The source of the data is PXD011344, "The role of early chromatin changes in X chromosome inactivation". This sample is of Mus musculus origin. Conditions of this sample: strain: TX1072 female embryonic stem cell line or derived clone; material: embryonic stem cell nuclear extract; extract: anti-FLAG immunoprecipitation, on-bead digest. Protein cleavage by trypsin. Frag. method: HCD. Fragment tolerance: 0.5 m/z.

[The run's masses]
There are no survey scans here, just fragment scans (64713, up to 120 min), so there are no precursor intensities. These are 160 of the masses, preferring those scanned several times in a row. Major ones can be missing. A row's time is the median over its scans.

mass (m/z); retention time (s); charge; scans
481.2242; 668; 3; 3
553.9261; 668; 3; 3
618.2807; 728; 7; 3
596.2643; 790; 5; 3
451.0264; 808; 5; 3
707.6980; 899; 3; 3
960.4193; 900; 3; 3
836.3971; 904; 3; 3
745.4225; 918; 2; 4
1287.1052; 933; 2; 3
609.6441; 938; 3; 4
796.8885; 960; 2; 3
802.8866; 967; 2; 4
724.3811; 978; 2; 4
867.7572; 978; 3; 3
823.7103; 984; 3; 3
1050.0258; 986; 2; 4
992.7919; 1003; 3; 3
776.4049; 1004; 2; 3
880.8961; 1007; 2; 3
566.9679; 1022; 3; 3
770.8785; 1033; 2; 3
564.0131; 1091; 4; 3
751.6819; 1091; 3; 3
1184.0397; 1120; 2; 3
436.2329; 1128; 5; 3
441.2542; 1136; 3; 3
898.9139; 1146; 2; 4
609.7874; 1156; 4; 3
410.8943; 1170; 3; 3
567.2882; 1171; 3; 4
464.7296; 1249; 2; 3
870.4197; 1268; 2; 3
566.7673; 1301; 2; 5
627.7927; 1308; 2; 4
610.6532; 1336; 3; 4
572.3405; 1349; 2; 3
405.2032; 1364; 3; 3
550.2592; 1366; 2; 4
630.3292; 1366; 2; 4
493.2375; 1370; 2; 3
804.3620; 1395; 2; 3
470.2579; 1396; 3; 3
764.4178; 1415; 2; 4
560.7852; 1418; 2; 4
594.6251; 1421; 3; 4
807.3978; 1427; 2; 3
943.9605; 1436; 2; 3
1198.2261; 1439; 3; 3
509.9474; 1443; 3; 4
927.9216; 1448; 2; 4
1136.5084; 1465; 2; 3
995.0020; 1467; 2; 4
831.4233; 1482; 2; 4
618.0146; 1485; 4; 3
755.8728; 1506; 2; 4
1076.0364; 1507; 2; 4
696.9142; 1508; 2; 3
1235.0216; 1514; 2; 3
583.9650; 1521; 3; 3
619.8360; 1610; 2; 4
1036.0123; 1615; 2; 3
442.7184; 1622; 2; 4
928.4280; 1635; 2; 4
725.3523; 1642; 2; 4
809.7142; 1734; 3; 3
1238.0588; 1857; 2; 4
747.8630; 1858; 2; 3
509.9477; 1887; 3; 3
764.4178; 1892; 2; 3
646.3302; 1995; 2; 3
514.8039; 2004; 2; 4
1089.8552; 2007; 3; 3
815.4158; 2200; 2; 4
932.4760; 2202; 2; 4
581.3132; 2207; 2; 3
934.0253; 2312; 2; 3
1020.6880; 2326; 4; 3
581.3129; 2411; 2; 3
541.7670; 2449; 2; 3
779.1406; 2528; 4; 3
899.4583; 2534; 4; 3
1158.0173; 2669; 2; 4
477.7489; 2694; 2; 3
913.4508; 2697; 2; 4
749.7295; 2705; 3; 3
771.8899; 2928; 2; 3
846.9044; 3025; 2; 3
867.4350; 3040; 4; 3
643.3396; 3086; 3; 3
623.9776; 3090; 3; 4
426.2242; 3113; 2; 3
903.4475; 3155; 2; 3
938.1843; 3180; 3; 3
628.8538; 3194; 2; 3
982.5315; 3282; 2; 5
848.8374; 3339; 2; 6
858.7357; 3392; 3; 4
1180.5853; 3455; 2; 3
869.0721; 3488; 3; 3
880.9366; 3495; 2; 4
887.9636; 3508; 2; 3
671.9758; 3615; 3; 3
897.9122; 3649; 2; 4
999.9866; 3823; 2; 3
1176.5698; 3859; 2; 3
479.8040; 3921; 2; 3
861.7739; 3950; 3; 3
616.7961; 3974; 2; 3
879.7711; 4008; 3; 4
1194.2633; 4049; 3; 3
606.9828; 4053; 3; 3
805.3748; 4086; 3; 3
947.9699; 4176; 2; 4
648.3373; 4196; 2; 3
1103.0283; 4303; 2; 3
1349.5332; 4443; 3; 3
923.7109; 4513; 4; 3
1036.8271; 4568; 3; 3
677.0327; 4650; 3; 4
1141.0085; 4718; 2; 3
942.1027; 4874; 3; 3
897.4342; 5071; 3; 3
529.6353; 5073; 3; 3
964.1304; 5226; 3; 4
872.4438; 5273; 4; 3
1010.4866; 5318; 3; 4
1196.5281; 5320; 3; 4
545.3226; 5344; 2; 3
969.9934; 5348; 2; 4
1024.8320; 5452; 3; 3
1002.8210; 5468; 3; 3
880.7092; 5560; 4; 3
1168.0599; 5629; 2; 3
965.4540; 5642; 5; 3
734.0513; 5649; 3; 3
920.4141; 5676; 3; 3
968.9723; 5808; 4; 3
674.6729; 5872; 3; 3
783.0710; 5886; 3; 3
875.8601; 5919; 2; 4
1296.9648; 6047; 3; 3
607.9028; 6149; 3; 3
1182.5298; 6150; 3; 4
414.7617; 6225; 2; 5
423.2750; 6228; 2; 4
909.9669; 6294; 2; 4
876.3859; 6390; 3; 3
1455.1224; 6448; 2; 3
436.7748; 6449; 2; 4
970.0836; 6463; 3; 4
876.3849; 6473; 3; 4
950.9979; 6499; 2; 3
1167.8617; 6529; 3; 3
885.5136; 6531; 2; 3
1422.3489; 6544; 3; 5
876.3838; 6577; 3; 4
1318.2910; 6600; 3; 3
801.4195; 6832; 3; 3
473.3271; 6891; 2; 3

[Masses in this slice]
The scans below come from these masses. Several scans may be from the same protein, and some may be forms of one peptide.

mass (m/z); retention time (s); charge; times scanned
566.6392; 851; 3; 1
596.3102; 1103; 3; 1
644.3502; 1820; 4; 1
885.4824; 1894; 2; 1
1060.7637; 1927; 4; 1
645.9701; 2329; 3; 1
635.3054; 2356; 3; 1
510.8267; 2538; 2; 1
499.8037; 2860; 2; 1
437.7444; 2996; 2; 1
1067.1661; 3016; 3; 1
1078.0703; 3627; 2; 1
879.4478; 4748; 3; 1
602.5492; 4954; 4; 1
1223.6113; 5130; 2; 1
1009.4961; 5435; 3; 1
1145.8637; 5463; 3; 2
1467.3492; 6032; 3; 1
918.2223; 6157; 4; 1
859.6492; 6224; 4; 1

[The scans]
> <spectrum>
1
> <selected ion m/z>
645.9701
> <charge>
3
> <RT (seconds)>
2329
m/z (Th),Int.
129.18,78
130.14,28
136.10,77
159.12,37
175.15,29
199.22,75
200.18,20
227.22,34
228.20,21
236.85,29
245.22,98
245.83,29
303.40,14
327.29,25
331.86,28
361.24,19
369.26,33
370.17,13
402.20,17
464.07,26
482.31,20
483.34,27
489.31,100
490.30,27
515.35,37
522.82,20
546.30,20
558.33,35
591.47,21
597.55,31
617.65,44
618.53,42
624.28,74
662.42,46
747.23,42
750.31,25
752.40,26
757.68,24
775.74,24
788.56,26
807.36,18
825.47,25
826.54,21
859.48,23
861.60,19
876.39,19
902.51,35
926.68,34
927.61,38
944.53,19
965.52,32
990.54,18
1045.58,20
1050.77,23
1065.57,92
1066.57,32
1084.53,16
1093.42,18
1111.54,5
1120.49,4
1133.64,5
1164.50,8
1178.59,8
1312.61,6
Best hit: KGTDIM(ox)YTGTLDC(diox)WRK [80%]; KGTDIM(ox)YTGTLDCW(diox)RK [5%]
Too few site-determining ions to place the modification firmly.
Source protein: ADP/ATP translocase 2 (Slc25a5, P51881)
Explained peaks under the best match: y2 = 303.40, y3 = 489.31, y3²⁺ = 245.22, y4 = 624.28, y9 = 1111.54, y14²⁺ = 876.39, b4 = 402.20, b5 = 515.35, b6 = 662.42, b8²⁺ = 464.07, b10 = 1084.53, b12 = 1312.61, y1-H2O = 129.18, b7-H2O = 807.36, b9-H2O = 965.52, b9-H2O²⁺ = 483.34, b7 or y13²⁺ = 825.47, imm. Y = 136.10, imm. W = 159.12, y3+i = 490.30

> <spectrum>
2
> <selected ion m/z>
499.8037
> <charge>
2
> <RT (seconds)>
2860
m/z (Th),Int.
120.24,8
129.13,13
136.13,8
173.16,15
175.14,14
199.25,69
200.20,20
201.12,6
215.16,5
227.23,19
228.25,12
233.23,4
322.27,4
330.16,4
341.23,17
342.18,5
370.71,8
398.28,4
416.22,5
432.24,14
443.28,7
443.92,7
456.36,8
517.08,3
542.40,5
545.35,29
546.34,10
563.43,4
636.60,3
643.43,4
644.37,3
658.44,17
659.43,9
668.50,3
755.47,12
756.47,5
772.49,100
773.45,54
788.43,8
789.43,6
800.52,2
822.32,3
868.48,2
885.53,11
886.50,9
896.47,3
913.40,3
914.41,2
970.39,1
Best hit: LINLLQER [99%]
Source protein: Cytospin-B (Specc1, Q5SXY1)
Explained peaks: y1 = 175.14, y3 = 432.24, y4 = 545.35, y5 = 658.44, y6 = 772.49, y7 = 885.53, y7²⁺ = 443.28, b2 = 227.23, b3 = 341.23, y6-NH3 = 755.47, y7-NH3 = 868.48, a2 = 199.25, y4+i = 546.34, y5+i = 659.43, y6-NH3+i = 756.47, y6+i = 773.45

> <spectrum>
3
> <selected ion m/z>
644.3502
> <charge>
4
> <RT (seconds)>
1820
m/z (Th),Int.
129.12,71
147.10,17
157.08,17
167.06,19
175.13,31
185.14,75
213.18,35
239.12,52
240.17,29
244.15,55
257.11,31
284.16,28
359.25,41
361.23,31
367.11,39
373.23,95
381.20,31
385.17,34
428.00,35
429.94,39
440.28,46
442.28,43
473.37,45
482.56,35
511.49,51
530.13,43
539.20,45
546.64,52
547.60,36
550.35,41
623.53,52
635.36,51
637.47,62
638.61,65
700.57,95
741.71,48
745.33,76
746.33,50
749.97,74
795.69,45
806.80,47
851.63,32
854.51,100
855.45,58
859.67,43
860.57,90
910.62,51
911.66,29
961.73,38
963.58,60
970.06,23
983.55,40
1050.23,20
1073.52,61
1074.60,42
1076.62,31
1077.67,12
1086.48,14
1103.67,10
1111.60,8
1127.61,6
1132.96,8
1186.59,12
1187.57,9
Best hit: no confident match

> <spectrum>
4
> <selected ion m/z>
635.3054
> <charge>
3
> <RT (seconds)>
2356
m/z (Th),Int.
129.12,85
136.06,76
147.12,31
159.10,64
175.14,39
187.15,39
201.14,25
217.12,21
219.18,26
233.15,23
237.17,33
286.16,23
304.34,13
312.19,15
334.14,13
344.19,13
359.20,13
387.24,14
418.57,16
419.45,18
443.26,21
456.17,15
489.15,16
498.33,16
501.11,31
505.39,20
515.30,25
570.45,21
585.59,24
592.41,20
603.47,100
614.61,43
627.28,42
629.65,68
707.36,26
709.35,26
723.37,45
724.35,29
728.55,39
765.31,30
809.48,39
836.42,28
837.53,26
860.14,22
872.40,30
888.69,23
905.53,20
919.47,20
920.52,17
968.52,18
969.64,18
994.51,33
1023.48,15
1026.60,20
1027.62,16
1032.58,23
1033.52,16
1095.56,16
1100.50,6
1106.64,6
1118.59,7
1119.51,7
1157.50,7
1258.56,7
Best hit: KGTDIMYTGTLDCW(ox)RK [65%]; anything else [35%]
Source protein: ADP/ATP translocase 2 (Slc25a5, P51881), if the peptide is right
Explained peaks: y1 = 147.12, y3 = 505.39, y5 = 723.37, y6 = 836.42, y8 = 994.51, y9 = 1095.56, y10 = 1258.56, y14²⁺ = 860.14, y15²⁺ = 888.69, b5 = 515.30, b8²⁺ = 456.17, y1-H2O = 129.12, y2-NH3 = 286.16, y7-H2O = 919.47, y13²⁺ or b7 = 809.48, imm. Y = 136.06

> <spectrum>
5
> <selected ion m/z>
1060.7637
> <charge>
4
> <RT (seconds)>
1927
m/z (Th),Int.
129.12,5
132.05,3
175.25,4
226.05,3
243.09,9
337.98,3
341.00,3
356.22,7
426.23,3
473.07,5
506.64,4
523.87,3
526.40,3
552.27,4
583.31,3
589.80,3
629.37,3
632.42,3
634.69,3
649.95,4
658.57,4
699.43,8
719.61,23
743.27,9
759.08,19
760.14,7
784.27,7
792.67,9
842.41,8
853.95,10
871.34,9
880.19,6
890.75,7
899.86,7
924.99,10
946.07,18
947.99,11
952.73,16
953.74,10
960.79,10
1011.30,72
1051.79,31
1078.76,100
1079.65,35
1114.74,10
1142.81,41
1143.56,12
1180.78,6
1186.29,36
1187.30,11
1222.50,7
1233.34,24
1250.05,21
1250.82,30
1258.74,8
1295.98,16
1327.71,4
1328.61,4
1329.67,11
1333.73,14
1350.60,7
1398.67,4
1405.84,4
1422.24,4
Best hit: no reliable match

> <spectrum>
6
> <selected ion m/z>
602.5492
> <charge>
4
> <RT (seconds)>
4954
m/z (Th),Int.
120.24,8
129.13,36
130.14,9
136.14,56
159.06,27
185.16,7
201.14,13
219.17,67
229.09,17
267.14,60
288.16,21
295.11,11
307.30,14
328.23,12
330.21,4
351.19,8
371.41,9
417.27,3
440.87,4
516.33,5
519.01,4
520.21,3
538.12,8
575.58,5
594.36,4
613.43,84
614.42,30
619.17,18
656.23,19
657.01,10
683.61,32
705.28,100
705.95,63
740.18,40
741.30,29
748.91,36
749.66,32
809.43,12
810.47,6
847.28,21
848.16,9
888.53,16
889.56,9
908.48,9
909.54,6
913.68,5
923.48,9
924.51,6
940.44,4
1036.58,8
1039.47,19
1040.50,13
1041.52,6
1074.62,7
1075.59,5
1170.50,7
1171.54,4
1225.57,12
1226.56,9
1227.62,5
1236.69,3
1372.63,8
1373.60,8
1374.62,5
Best hit: YMFFNREDVMWFKPVELR [99%]
Source protein: Pre-rRNA-processing protein TSR1 homolog (Tsr1, Q5SWD9)
Explained peaks: y2 = 288.16, y3 = 417.27, y4 = 516.33, y5 = 613.43, y5²⁺ = 307.30, y6²⁺ = 371.41, y7 = 888.53, y8 = 1074.62, y15³⁺ = 656.23, y16³⁺ = 705.28, y17³⁺ = 748.91, b2 = 295.11, y9-H2O²⁺ = 594.36, a2 = 267.14, imm. F = 120.24, imm. Y = 136.14, imm. W = 159.06, y5+i = 614.42, y7+i = 889.56, y8+i = 1075.59

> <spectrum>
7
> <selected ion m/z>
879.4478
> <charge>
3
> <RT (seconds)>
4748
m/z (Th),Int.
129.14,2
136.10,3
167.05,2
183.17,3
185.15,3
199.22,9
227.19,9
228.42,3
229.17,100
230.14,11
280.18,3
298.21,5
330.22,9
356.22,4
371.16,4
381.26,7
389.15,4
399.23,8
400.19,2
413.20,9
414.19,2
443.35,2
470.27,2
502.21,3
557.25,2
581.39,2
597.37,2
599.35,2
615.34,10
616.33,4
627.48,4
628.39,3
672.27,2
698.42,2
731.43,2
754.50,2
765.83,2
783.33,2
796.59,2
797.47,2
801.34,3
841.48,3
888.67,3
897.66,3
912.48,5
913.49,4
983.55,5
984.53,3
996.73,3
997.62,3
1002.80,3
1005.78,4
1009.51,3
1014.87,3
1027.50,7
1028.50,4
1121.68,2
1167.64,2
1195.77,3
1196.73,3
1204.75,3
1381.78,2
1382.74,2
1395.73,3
Best hit: LLESGDPEADPASEKLQASAPSLTPI [99%]
Source protein: Gap junction beta-3 protein (Gjb3, P28231)
Explained peaks: y2 = 229.17, y3 = 330.22, y6 = 627.48, y7 = 698.42, b2 = 227.19, b3 = 356.22, b6 = 615.34, b8 = 841.48, b9 = 912.48, b10 = 1027.50, b24²⁺ = 1204.75, y16-H2O²⁺ = 796.59, b6-H2O = 597.37, b10-H2O = 1009.51, a2 = 199.22, b6+i = 616.33, b9+i = 913.49, b10+i = 1028.50

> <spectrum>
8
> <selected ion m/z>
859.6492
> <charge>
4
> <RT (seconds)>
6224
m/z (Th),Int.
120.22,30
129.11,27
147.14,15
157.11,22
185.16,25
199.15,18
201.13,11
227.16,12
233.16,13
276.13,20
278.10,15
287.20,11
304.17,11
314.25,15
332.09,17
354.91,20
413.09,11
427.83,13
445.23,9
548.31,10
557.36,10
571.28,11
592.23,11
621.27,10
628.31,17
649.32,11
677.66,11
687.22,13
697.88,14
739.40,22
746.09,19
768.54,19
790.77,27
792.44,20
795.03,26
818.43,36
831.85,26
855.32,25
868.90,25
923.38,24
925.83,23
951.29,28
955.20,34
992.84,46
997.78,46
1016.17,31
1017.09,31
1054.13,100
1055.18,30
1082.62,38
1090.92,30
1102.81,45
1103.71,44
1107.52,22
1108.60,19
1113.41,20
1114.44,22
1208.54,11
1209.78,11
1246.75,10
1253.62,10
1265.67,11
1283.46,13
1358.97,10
Best hit: DRIGEGRACWSLGNAYTALGNHDQAM(ox)HFAEK selected as M+1 [60%]; anything else [40%]
Source protein: G-protein-signaling modulator 2 (Gpsm2, Q8VDU0), if the peptide is right
Explained peaks: y1 = 147.14, y2 = 276.13, y19³⁺ = 697.88, y20²⁺ = 1102.81, y30³⁺ = 1107.52, b5 = 571.28, b6 = 628.31, b17²⁺ = 925.83, b29³⁺ = 1054.13, y1-H2O = 129.11, imm. F = 120.22

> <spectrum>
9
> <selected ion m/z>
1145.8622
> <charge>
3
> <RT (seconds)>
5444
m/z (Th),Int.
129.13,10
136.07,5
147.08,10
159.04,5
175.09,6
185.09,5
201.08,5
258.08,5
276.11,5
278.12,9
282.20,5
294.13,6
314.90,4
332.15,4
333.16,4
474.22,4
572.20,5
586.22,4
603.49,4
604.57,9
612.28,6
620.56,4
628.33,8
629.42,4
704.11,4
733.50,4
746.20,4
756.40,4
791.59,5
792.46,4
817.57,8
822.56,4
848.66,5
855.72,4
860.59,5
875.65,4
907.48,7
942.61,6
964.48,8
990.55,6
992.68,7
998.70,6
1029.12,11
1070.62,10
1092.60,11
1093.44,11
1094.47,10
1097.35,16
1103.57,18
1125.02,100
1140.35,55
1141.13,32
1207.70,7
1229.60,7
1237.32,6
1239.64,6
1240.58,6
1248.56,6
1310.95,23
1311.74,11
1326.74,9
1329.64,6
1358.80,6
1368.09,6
Best hit: DRIGEGRACWSLGNAYTALGNHDQ(deam)AM(ox)HFAEK [25%]; DRIGEGRACWSLGNAYTALGNHDQAM(ox)HFAEK selected as M+1 [25%]; DRIGEGRACWSLGNAYTALGN(deam)HDQAM(ox)HFAEK [10%]; DRIGEGRACWSLGN(deam)AYTALGNHDQAM(ox)HFAEK [5%]; anything else [35%]
Source protein: G-protein-signaling modulator 2 (Gpsm2, Q8VDU0), if the peptide is right
Explained peaks under the best match: y1 = 147.08, y2 = 276.11, y9 = 1093.44, y22²⁺ = 1239.64, y24²⁺ = 1326.74, b6 = 628.33, b16²⁺ = 875.65, b23²⁺ = 1229.60, b25²⁺ = 1329.64, b30³⁺ = 1097.35, y1-H2O = 129.13, y2-H2O = 258.08, imm. Y = 136.07, imm. W = 159.04, b6+i = 629.42

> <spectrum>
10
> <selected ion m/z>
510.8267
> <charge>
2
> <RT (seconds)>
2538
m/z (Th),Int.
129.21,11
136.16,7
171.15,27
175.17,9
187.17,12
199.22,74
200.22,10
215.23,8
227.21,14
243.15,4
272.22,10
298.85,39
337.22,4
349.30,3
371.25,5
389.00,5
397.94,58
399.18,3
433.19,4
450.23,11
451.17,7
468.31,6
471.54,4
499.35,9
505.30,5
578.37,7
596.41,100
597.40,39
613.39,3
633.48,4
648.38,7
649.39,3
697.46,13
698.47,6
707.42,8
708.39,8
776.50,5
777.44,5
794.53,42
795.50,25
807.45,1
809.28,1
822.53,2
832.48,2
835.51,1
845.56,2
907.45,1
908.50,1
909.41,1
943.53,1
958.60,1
Best hit: ILPTPPAALK [90%]
Source protein: Inositol hexakisphosphate and diphosphoinositol-pentakisphosphate kinase 2 (Ppip5k2, Q6ZQB6)
Explained peaks: y5 = 499.35, y6 = 596.41, y6²⁺ = 298.85, y7 = 697.46, y7²⁺ = 349.30, y8 = 794.53, y8²⁺ = 397.94, b2 = 227.21, y1-H2O = 129.21, y2-NH3 = 243.15, y6-H2O = 578.37, y8-H2O = 776.50, b5-NH3 = 505.30, a2 = 199.22, y6+i = 597.40, y7+i = 698.47, y8+i = 795.50

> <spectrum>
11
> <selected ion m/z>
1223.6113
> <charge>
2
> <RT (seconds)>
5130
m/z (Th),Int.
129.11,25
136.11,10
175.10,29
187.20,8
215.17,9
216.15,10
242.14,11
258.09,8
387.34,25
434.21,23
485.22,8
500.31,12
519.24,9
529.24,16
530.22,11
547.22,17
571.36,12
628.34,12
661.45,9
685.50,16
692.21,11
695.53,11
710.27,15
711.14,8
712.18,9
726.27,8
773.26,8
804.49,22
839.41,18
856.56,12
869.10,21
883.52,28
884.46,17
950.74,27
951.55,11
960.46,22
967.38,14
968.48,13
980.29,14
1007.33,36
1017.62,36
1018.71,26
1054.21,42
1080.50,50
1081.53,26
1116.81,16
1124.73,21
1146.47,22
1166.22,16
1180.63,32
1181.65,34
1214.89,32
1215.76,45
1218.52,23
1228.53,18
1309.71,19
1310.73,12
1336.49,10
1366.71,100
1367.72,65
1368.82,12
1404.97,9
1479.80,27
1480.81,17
Best hit: TNCDLYEKLGEYGFQNAILVR [99%]
Source protein: Albumin (Alb, P07724)
Explained peaks: y1 = 175.10, y3 = 387.34, y4 = 500.31, y5 = 571.36, y6 = 685.50, y8 = 960.46, y9 = 1017.62, y10 = 1180.63, y11 = 1309.71, y12 = 1366.71, y13 = 1479.80, y14²⁺ = 804.49, y15²⁺ = 869.10, y16²⁺ = 950.74, y17²⁺ = 1007.33, b2 = 216.15, b4 = 434.21, b5 = 547.22, b6 = 710.27, b7 = 839.41, b8 = 967.38, b9 = 1080.50, b5-H2O = 529.24, b6-H2O = 692.21, a5 = 519.24, prec-H2O²⁺ = 1214.89, imm. Y = 136.11, b6+i = 711.14, y9+i = 1018.71, b9+i = 1081.53, y11+i = 1310.73, y12+i = 1367.72, y13+i = 1480.81

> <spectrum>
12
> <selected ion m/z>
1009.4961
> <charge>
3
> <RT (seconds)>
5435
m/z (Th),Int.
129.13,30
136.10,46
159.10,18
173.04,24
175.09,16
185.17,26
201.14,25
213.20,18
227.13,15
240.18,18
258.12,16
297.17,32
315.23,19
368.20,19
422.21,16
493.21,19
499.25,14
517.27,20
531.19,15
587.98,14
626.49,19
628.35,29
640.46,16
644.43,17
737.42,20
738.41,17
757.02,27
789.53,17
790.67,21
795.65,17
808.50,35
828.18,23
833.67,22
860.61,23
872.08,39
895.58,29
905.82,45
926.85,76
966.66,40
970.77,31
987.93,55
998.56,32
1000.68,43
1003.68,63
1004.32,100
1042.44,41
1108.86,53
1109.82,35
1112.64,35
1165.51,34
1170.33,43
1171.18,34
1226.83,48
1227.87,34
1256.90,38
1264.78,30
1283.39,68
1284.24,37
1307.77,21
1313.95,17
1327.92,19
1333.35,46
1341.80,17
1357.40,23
Best hit: not identified

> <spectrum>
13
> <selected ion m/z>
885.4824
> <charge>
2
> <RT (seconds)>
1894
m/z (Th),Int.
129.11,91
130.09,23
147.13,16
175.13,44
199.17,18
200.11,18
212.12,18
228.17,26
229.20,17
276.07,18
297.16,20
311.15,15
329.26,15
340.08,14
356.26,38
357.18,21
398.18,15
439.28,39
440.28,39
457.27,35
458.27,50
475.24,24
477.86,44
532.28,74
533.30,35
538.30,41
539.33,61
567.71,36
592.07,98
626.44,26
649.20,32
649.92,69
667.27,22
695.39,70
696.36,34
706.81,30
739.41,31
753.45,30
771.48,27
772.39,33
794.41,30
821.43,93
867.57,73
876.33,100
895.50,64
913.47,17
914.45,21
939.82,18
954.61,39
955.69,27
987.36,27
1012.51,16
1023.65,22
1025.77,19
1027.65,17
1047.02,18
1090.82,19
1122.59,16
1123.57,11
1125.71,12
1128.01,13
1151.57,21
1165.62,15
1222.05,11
Best hit: not identified

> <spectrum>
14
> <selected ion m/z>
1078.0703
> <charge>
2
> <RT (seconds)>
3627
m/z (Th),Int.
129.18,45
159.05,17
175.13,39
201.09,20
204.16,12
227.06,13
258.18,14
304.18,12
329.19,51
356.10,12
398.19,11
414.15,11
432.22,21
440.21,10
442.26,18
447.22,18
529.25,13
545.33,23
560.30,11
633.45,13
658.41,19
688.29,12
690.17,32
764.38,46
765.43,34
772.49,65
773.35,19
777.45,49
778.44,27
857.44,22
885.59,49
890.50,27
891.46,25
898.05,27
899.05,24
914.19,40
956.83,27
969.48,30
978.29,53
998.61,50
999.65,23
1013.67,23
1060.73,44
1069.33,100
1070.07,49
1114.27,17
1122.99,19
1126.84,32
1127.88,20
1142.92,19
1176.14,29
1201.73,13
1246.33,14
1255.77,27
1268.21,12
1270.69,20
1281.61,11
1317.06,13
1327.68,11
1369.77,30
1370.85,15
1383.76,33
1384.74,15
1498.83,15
Against scan 2, this peptide measures about 1156.53 Da heavier. Recurring here: that scan's y1, y3, y4, y5, y6 and y7. Moved by the same mass: scan 2's b2 to 1383.76 (b12 here).
Best hit: AEQLSQENEKLINLLQER [99%]
Source protein: Cytospin-B (Specc1, Q5SXY1)
Explained peaks: y1 = 175.13, y2 = 304.18, y3 = 432.22, y4 = 545.33, y5 = 658.41, y6 = 772.49, y7 = 885.59, y8 = 998.61, y9 = 1126.84, y10 = 1255.77, y11 = 1369.77, y12 = 1498.83, y14²⁺ = 857.44, y15²⁺ = 914.19, y16²⁺ = 978.29, b2 = 201.09, b3 = 329.19, b4 = 442.26, b5 = 529.25, b11 = 1270.69, b12 = 1383.76, y3-H2O or a4 = 414.15, prec-H2O²⁺ = 1069.33, y6+i = 773.35, y8+i = 999.65, y9+i = 1127.88, y11+i = 1370.85, b12+i = 1384.74

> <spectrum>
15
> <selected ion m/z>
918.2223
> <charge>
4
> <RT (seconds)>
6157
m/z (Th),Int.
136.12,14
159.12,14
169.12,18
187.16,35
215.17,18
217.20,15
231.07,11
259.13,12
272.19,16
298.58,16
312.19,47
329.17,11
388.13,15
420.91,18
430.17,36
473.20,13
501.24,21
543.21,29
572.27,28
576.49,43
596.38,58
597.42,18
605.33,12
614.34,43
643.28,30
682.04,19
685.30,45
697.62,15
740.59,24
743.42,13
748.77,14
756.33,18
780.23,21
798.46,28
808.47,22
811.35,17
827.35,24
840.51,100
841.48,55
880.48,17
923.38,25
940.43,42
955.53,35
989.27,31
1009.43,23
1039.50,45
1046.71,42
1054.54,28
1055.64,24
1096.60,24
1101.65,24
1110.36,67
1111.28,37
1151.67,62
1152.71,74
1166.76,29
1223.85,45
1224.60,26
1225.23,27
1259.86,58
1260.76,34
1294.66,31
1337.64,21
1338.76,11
Best hit: TLNVNSLLHIVGHGDFQMNQIDAPVDPFPLNPR selected as M+1 [75%]; TLNVN(deam)SLLHIVGHGDFQMNQIDAPVDPFPLNPR [5%]; anything else [20%]
A deamidated peptide is hard to tell from a heavier isotope of the unmodified one.
Source protein: Pre-rRNA-processing protein TSR1 homolog (Tsr1, Q5SWD9), if the peptide is right
Explained peaks under the best match: y2 = 272.19, y5 = 596.38, y6 = 743.42, y7 = 840.51, y7²⁺ = 420.91, y8 = 955.53, y9 = 1054.54, y10 = 1151.67, y10²⁺ = 576.49, y12 = 1337.64, y31³⁺ = 1152.71, b2 = 215.17, b3 = 329.17, b17²⁺ = 923.38, b18²⁺ = 989.27, b20²⁺ = 1110.36, b20³⁺ = 740.59, b21²⁺ = 1166.76, b23²⁺ = 1259.86, b3-NH3 = 312.19, a2 = 187.16, y5+i = 597.42, y7+i = 841.48, y9+i = 1055.64, y12+i = 1338.76

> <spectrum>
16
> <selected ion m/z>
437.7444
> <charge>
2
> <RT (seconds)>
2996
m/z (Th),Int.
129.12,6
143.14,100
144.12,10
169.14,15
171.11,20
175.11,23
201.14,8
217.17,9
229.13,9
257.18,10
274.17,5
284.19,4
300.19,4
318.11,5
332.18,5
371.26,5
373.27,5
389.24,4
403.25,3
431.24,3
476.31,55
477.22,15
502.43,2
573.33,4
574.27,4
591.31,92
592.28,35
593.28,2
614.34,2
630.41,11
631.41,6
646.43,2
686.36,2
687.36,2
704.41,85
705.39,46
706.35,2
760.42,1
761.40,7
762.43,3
Best hit: GIIDCVVR [99%]
Source protein: ADP/ATP translocase 2 (Slc25a5, P51881) (or a close relative)
Explained peaks: y1 = 175.11, y2 = 274.17, y3 = 373.27, y4 = 476.31, y5 = 591.31, y6 = 704.41, b2 = 171.11, b3 = 284.19, y2-NH3 = 257.18, y5-NH3 = 574.27, y6-H2O = 686.36, y6-NH3 = 687.36, a2 = 143.14, a4 = 371.26, y4+i = 477.22, y5+i = 592.28, y6+i = 705.39

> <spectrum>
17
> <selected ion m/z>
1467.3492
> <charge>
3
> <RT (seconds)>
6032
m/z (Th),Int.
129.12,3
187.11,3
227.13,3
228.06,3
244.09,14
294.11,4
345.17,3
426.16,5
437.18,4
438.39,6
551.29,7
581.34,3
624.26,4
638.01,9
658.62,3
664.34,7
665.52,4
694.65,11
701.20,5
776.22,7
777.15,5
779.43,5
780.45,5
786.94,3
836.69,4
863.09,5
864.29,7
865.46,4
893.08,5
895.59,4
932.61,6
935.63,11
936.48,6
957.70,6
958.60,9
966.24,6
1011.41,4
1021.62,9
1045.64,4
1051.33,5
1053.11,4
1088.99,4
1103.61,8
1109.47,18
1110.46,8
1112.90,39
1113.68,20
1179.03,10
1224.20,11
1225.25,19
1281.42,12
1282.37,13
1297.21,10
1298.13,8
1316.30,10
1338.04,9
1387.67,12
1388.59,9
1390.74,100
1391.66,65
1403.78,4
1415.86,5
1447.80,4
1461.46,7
Best hit: RHPYFYAPELLYYAEQYNEILTQCCAEADKESCLTPK [99%]
Source protein: Albumin (Alb, P07724)
Explained peaks: y2 = 244.09, y3 = 345.17, b2 = 294.11, b5 = 701.20, b6 = 864.29, b7 = 935.63, b9²⁺ = 581.34, b10²⁺ = 638.01, b11 = 1387.67, b14²⁺ = 893.08, b16²⁺ = 1021.62, b20²⁺ = 1281.42, b21²⁺ = 1338.04, y2-NH3 = 227.13, b11²⁺ or y19³⁺ = 694.65, prec-H2O³⁺ = 1461.46, b6+i = 865.46, b7+i = 936.48, b11+i = 1388.59

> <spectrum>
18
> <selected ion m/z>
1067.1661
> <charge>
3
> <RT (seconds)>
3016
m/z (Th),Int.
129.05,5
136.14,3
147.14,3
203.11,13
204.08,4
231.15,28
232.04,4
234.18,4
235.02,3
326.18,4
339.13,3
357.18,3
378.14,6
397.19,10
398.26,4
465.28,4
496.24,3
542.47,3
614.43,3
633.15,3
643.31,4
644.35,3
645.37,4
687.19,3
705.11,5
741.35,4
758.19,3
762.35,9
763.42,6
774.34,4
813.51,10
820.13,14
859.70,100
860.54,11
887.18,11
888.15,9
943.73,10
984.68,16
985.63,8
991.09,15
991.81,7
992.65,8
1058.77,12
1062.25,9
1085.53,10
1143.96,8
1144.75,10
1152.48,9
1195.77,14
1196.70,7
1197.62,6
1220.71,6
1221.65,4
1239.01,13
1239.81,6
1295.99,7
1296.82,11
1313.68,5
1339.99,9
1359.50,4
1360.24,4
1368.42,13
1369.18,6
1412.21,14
Best hit: TEFSGSNSSSETVLSSSAQDITAVN(deam)SSSYKK [30%]; TEFSGSNSSSETVLSSSAQ(deam)DITAVNSSSYKK [25%]; anything else [45%]
Too few site-determining ions to place the modification firmly.
Source protein: Nuclear pore complex protein Nup153 (Nup153, E9Q3G8), if the peptide is right
Explained peaks under the best match: y1 = 147.14, y22²⁺ = 1152.48, y23²⁺ = 1195.77, y24²⁺ = 1239.01, y26²⁺ = 1339.99, y27²⁺ = 1368.42, b2 = 231.15, b3 = 378.14, b4 = 465.28, b20-H2O²⁺ = 992.65, a2 = 203.11, y10 or a11 = 1085.53, b23²⁺ or y22-NH3²⁺ = 1143.96, imm. Y = 136.14

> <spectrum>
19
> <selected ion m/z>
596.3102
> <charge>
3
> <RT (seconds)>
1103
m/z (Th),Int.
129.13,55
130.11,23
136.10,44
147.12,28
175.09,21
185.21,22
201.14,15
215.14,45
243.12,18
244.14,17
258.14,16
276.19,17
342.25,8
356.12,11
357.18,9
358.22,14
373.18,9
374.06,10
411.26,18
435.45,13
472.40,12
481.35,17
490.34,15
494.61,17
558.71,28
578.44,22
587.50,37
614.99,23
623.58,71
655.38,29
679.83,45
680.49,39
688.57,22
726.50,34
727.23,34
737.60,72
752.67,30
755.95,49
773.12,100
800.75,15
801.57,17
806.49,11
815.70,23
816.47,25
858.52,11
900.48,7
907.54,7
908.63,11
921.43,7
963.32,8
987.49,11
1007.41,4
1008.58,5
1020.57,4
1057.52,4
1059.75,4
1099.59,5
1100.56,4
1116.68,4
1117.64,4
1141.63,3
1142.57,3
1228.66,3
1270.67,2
Best hit: ELADLEEENRALKEK [99%]
Source protein: Cytospin-B (Specc1, Q5SXY1)
Explained peaks: y1 = 147.12, y2 = 276.19, y7 = 858.52, y8 = 987.49, y8²⁺ = 494.61, y9 = 1116.68, y9²⁺ = 558.71, y10²⁺ = 623.58, y11²⁺ = 679.83, y12²⁺ = 737.60, y13²⁺ = 773.12, b2 = 243.12, b11 = 1270.67, y1-H2O = 129.13, y2-H2O = 258.14, y6-H2O = 726.50, y9-NH3 = 1099.59, y10-NH3 = 1228.66, b4-H2O = 411.26, a2 = 215.14, y9³⁺ or y6²⁺ = 373.18, y9-NH3+i = 1100.56

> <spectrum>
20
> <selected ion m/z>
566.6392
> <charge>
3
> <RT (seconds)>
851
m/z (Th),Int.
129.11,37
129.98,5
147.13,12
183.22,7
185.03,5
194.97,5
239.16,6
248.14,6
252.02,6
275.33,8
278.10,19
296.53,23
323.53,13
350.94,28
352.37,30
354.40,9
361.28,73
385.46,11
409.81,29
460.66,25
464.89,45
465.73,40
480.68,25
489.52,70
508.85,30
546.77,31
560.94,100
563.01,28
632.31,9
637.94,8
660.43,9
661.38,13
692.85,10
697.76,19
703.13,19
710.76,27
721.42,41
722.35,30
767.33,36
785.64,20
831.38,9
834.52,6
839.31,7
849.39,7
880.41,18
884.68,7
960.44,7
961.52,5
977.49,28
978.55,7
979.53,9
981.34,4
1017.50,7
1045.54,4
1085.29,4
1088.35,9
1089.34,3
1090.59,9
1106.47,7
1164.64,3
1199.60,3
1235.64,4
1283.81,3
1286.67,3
Best hit: RGHIKEPLGTHGHMK [99%]
Source protein: Pre-rRNA-processing protein TSR1 homolog (Tsr1, Q5SWD9)
Explained peaks: y1 = 147.13, y2 = 278.10, y7 = 767.33, y8 = 880.41, y9 = 977.49, y9²⁺ = 489.52, y10 = 1106.47, b6 = 721.42, b6²⁺ = 361.28, b12 = 1283.81, b13²⁺ = 710.76, y9-NH3 = 960.44, a1 or y1-H2O = 129.11, b7²⁺ or b11³⁺ = 409.81, y9-NH3²⁺ or y9-H2O²⁺ = 480.68, prec-H2O³⁺ = 560.94, y9-NH3+i = 961.52, y9+i = 978.55

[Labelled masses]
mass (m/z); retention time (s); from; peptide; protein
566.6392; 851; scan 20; RGHIKEPLGTHGHMK; Tsr1
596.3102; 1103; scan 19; ELADLEEENRALKEK; Specc1
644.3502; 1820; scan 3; unlabelled; -
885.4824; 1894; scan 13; unlabelled; -
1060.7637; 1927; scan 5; unlabelled; -
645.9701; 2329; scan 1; KGTDIM(ox)YTGTLDC(diox)WRK (site uncertain); Slc25a5
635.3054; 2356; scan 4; KGTDIMYTGTLDCW(ox)RK (uncertain); Slc25a5, if the peptide is right
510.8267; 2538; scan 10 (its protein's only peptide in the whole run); ILPTPPAALK; Ppip5k2 (rests on one peptide)
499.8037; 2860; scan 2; LINLLQER; Specc1
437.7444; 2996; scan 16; GIIDCVVR; Slc25a5 (or a close relative)
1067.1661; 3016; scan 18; TEFSGSNSSSETVLSSSAQDITAVN(deam)SSSYKK (only a guess); Nup153, if the peptide is right
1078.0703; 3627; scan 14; AEQLSQENEKLINLLQER; Specc1
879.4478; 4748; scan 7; LLESGDPEADPASEKLQASAPSLTPI; Gjb3
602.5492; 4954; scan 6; YMFFNREDVMWFKPVELR; Tsr1
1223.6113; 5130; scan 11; TNCDLYEKLGEYGFQNAILVR; Alb
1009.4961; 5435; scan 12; unlabelled; -
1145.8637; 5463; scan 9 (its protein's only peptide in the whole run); DRIGEGRACWSLGNAYTALGNHDQ(deam)AM(ox)HFAEK (only a guess); Gpsm2, if the peptide is right (rests on one peptide)
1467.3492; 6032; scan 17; RHPYFYAPELLYYAEQYNEILTQCCAEADKESCLTPK; Alb
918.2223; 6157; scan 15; TLNVNSLLHIVGHGDFQMNQIDAPVDPFPLNPR selected as M+1 (uncertain); Tsr1, if the peptide is right
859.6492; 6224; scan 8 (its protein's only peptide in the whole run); DRIGEGRACWSLGNAYTALGNHDQAM(ox)HFAEK selected as M+1 (uncertain); Gpsm2, if the peptide is right (rests on one peptide)

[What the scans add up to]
- Scans 1 and 16: 2 peptides of ADP/ATP translocase 2 (Slc25a5, P51881). These scans cover residues 53-60 and 245-260 of its 298 residues. 1 of the peptides could also come from a close relative. Scan 4 may belong here too.
- Scans 2, 14 and 19: 3 peptides of Cytospin-B (Specc1, Q5SXY1). These scans cover residues 238-252 and 432-449 of its 1067 residues.
- Scans 6 and 20: 2 peptides of Pre-rRNA-processing protein TSR1 homolog (Tsr1, Q5SWD9). These scans cover residues 714-731 and 737-751 of its 803 residues. Scan 15 may belong here too.
- Scans 11 and 17: 2 peptides of Albumin (Alb, P07724). These scans cover residues 169-205 and 414-434 of its 608 residues.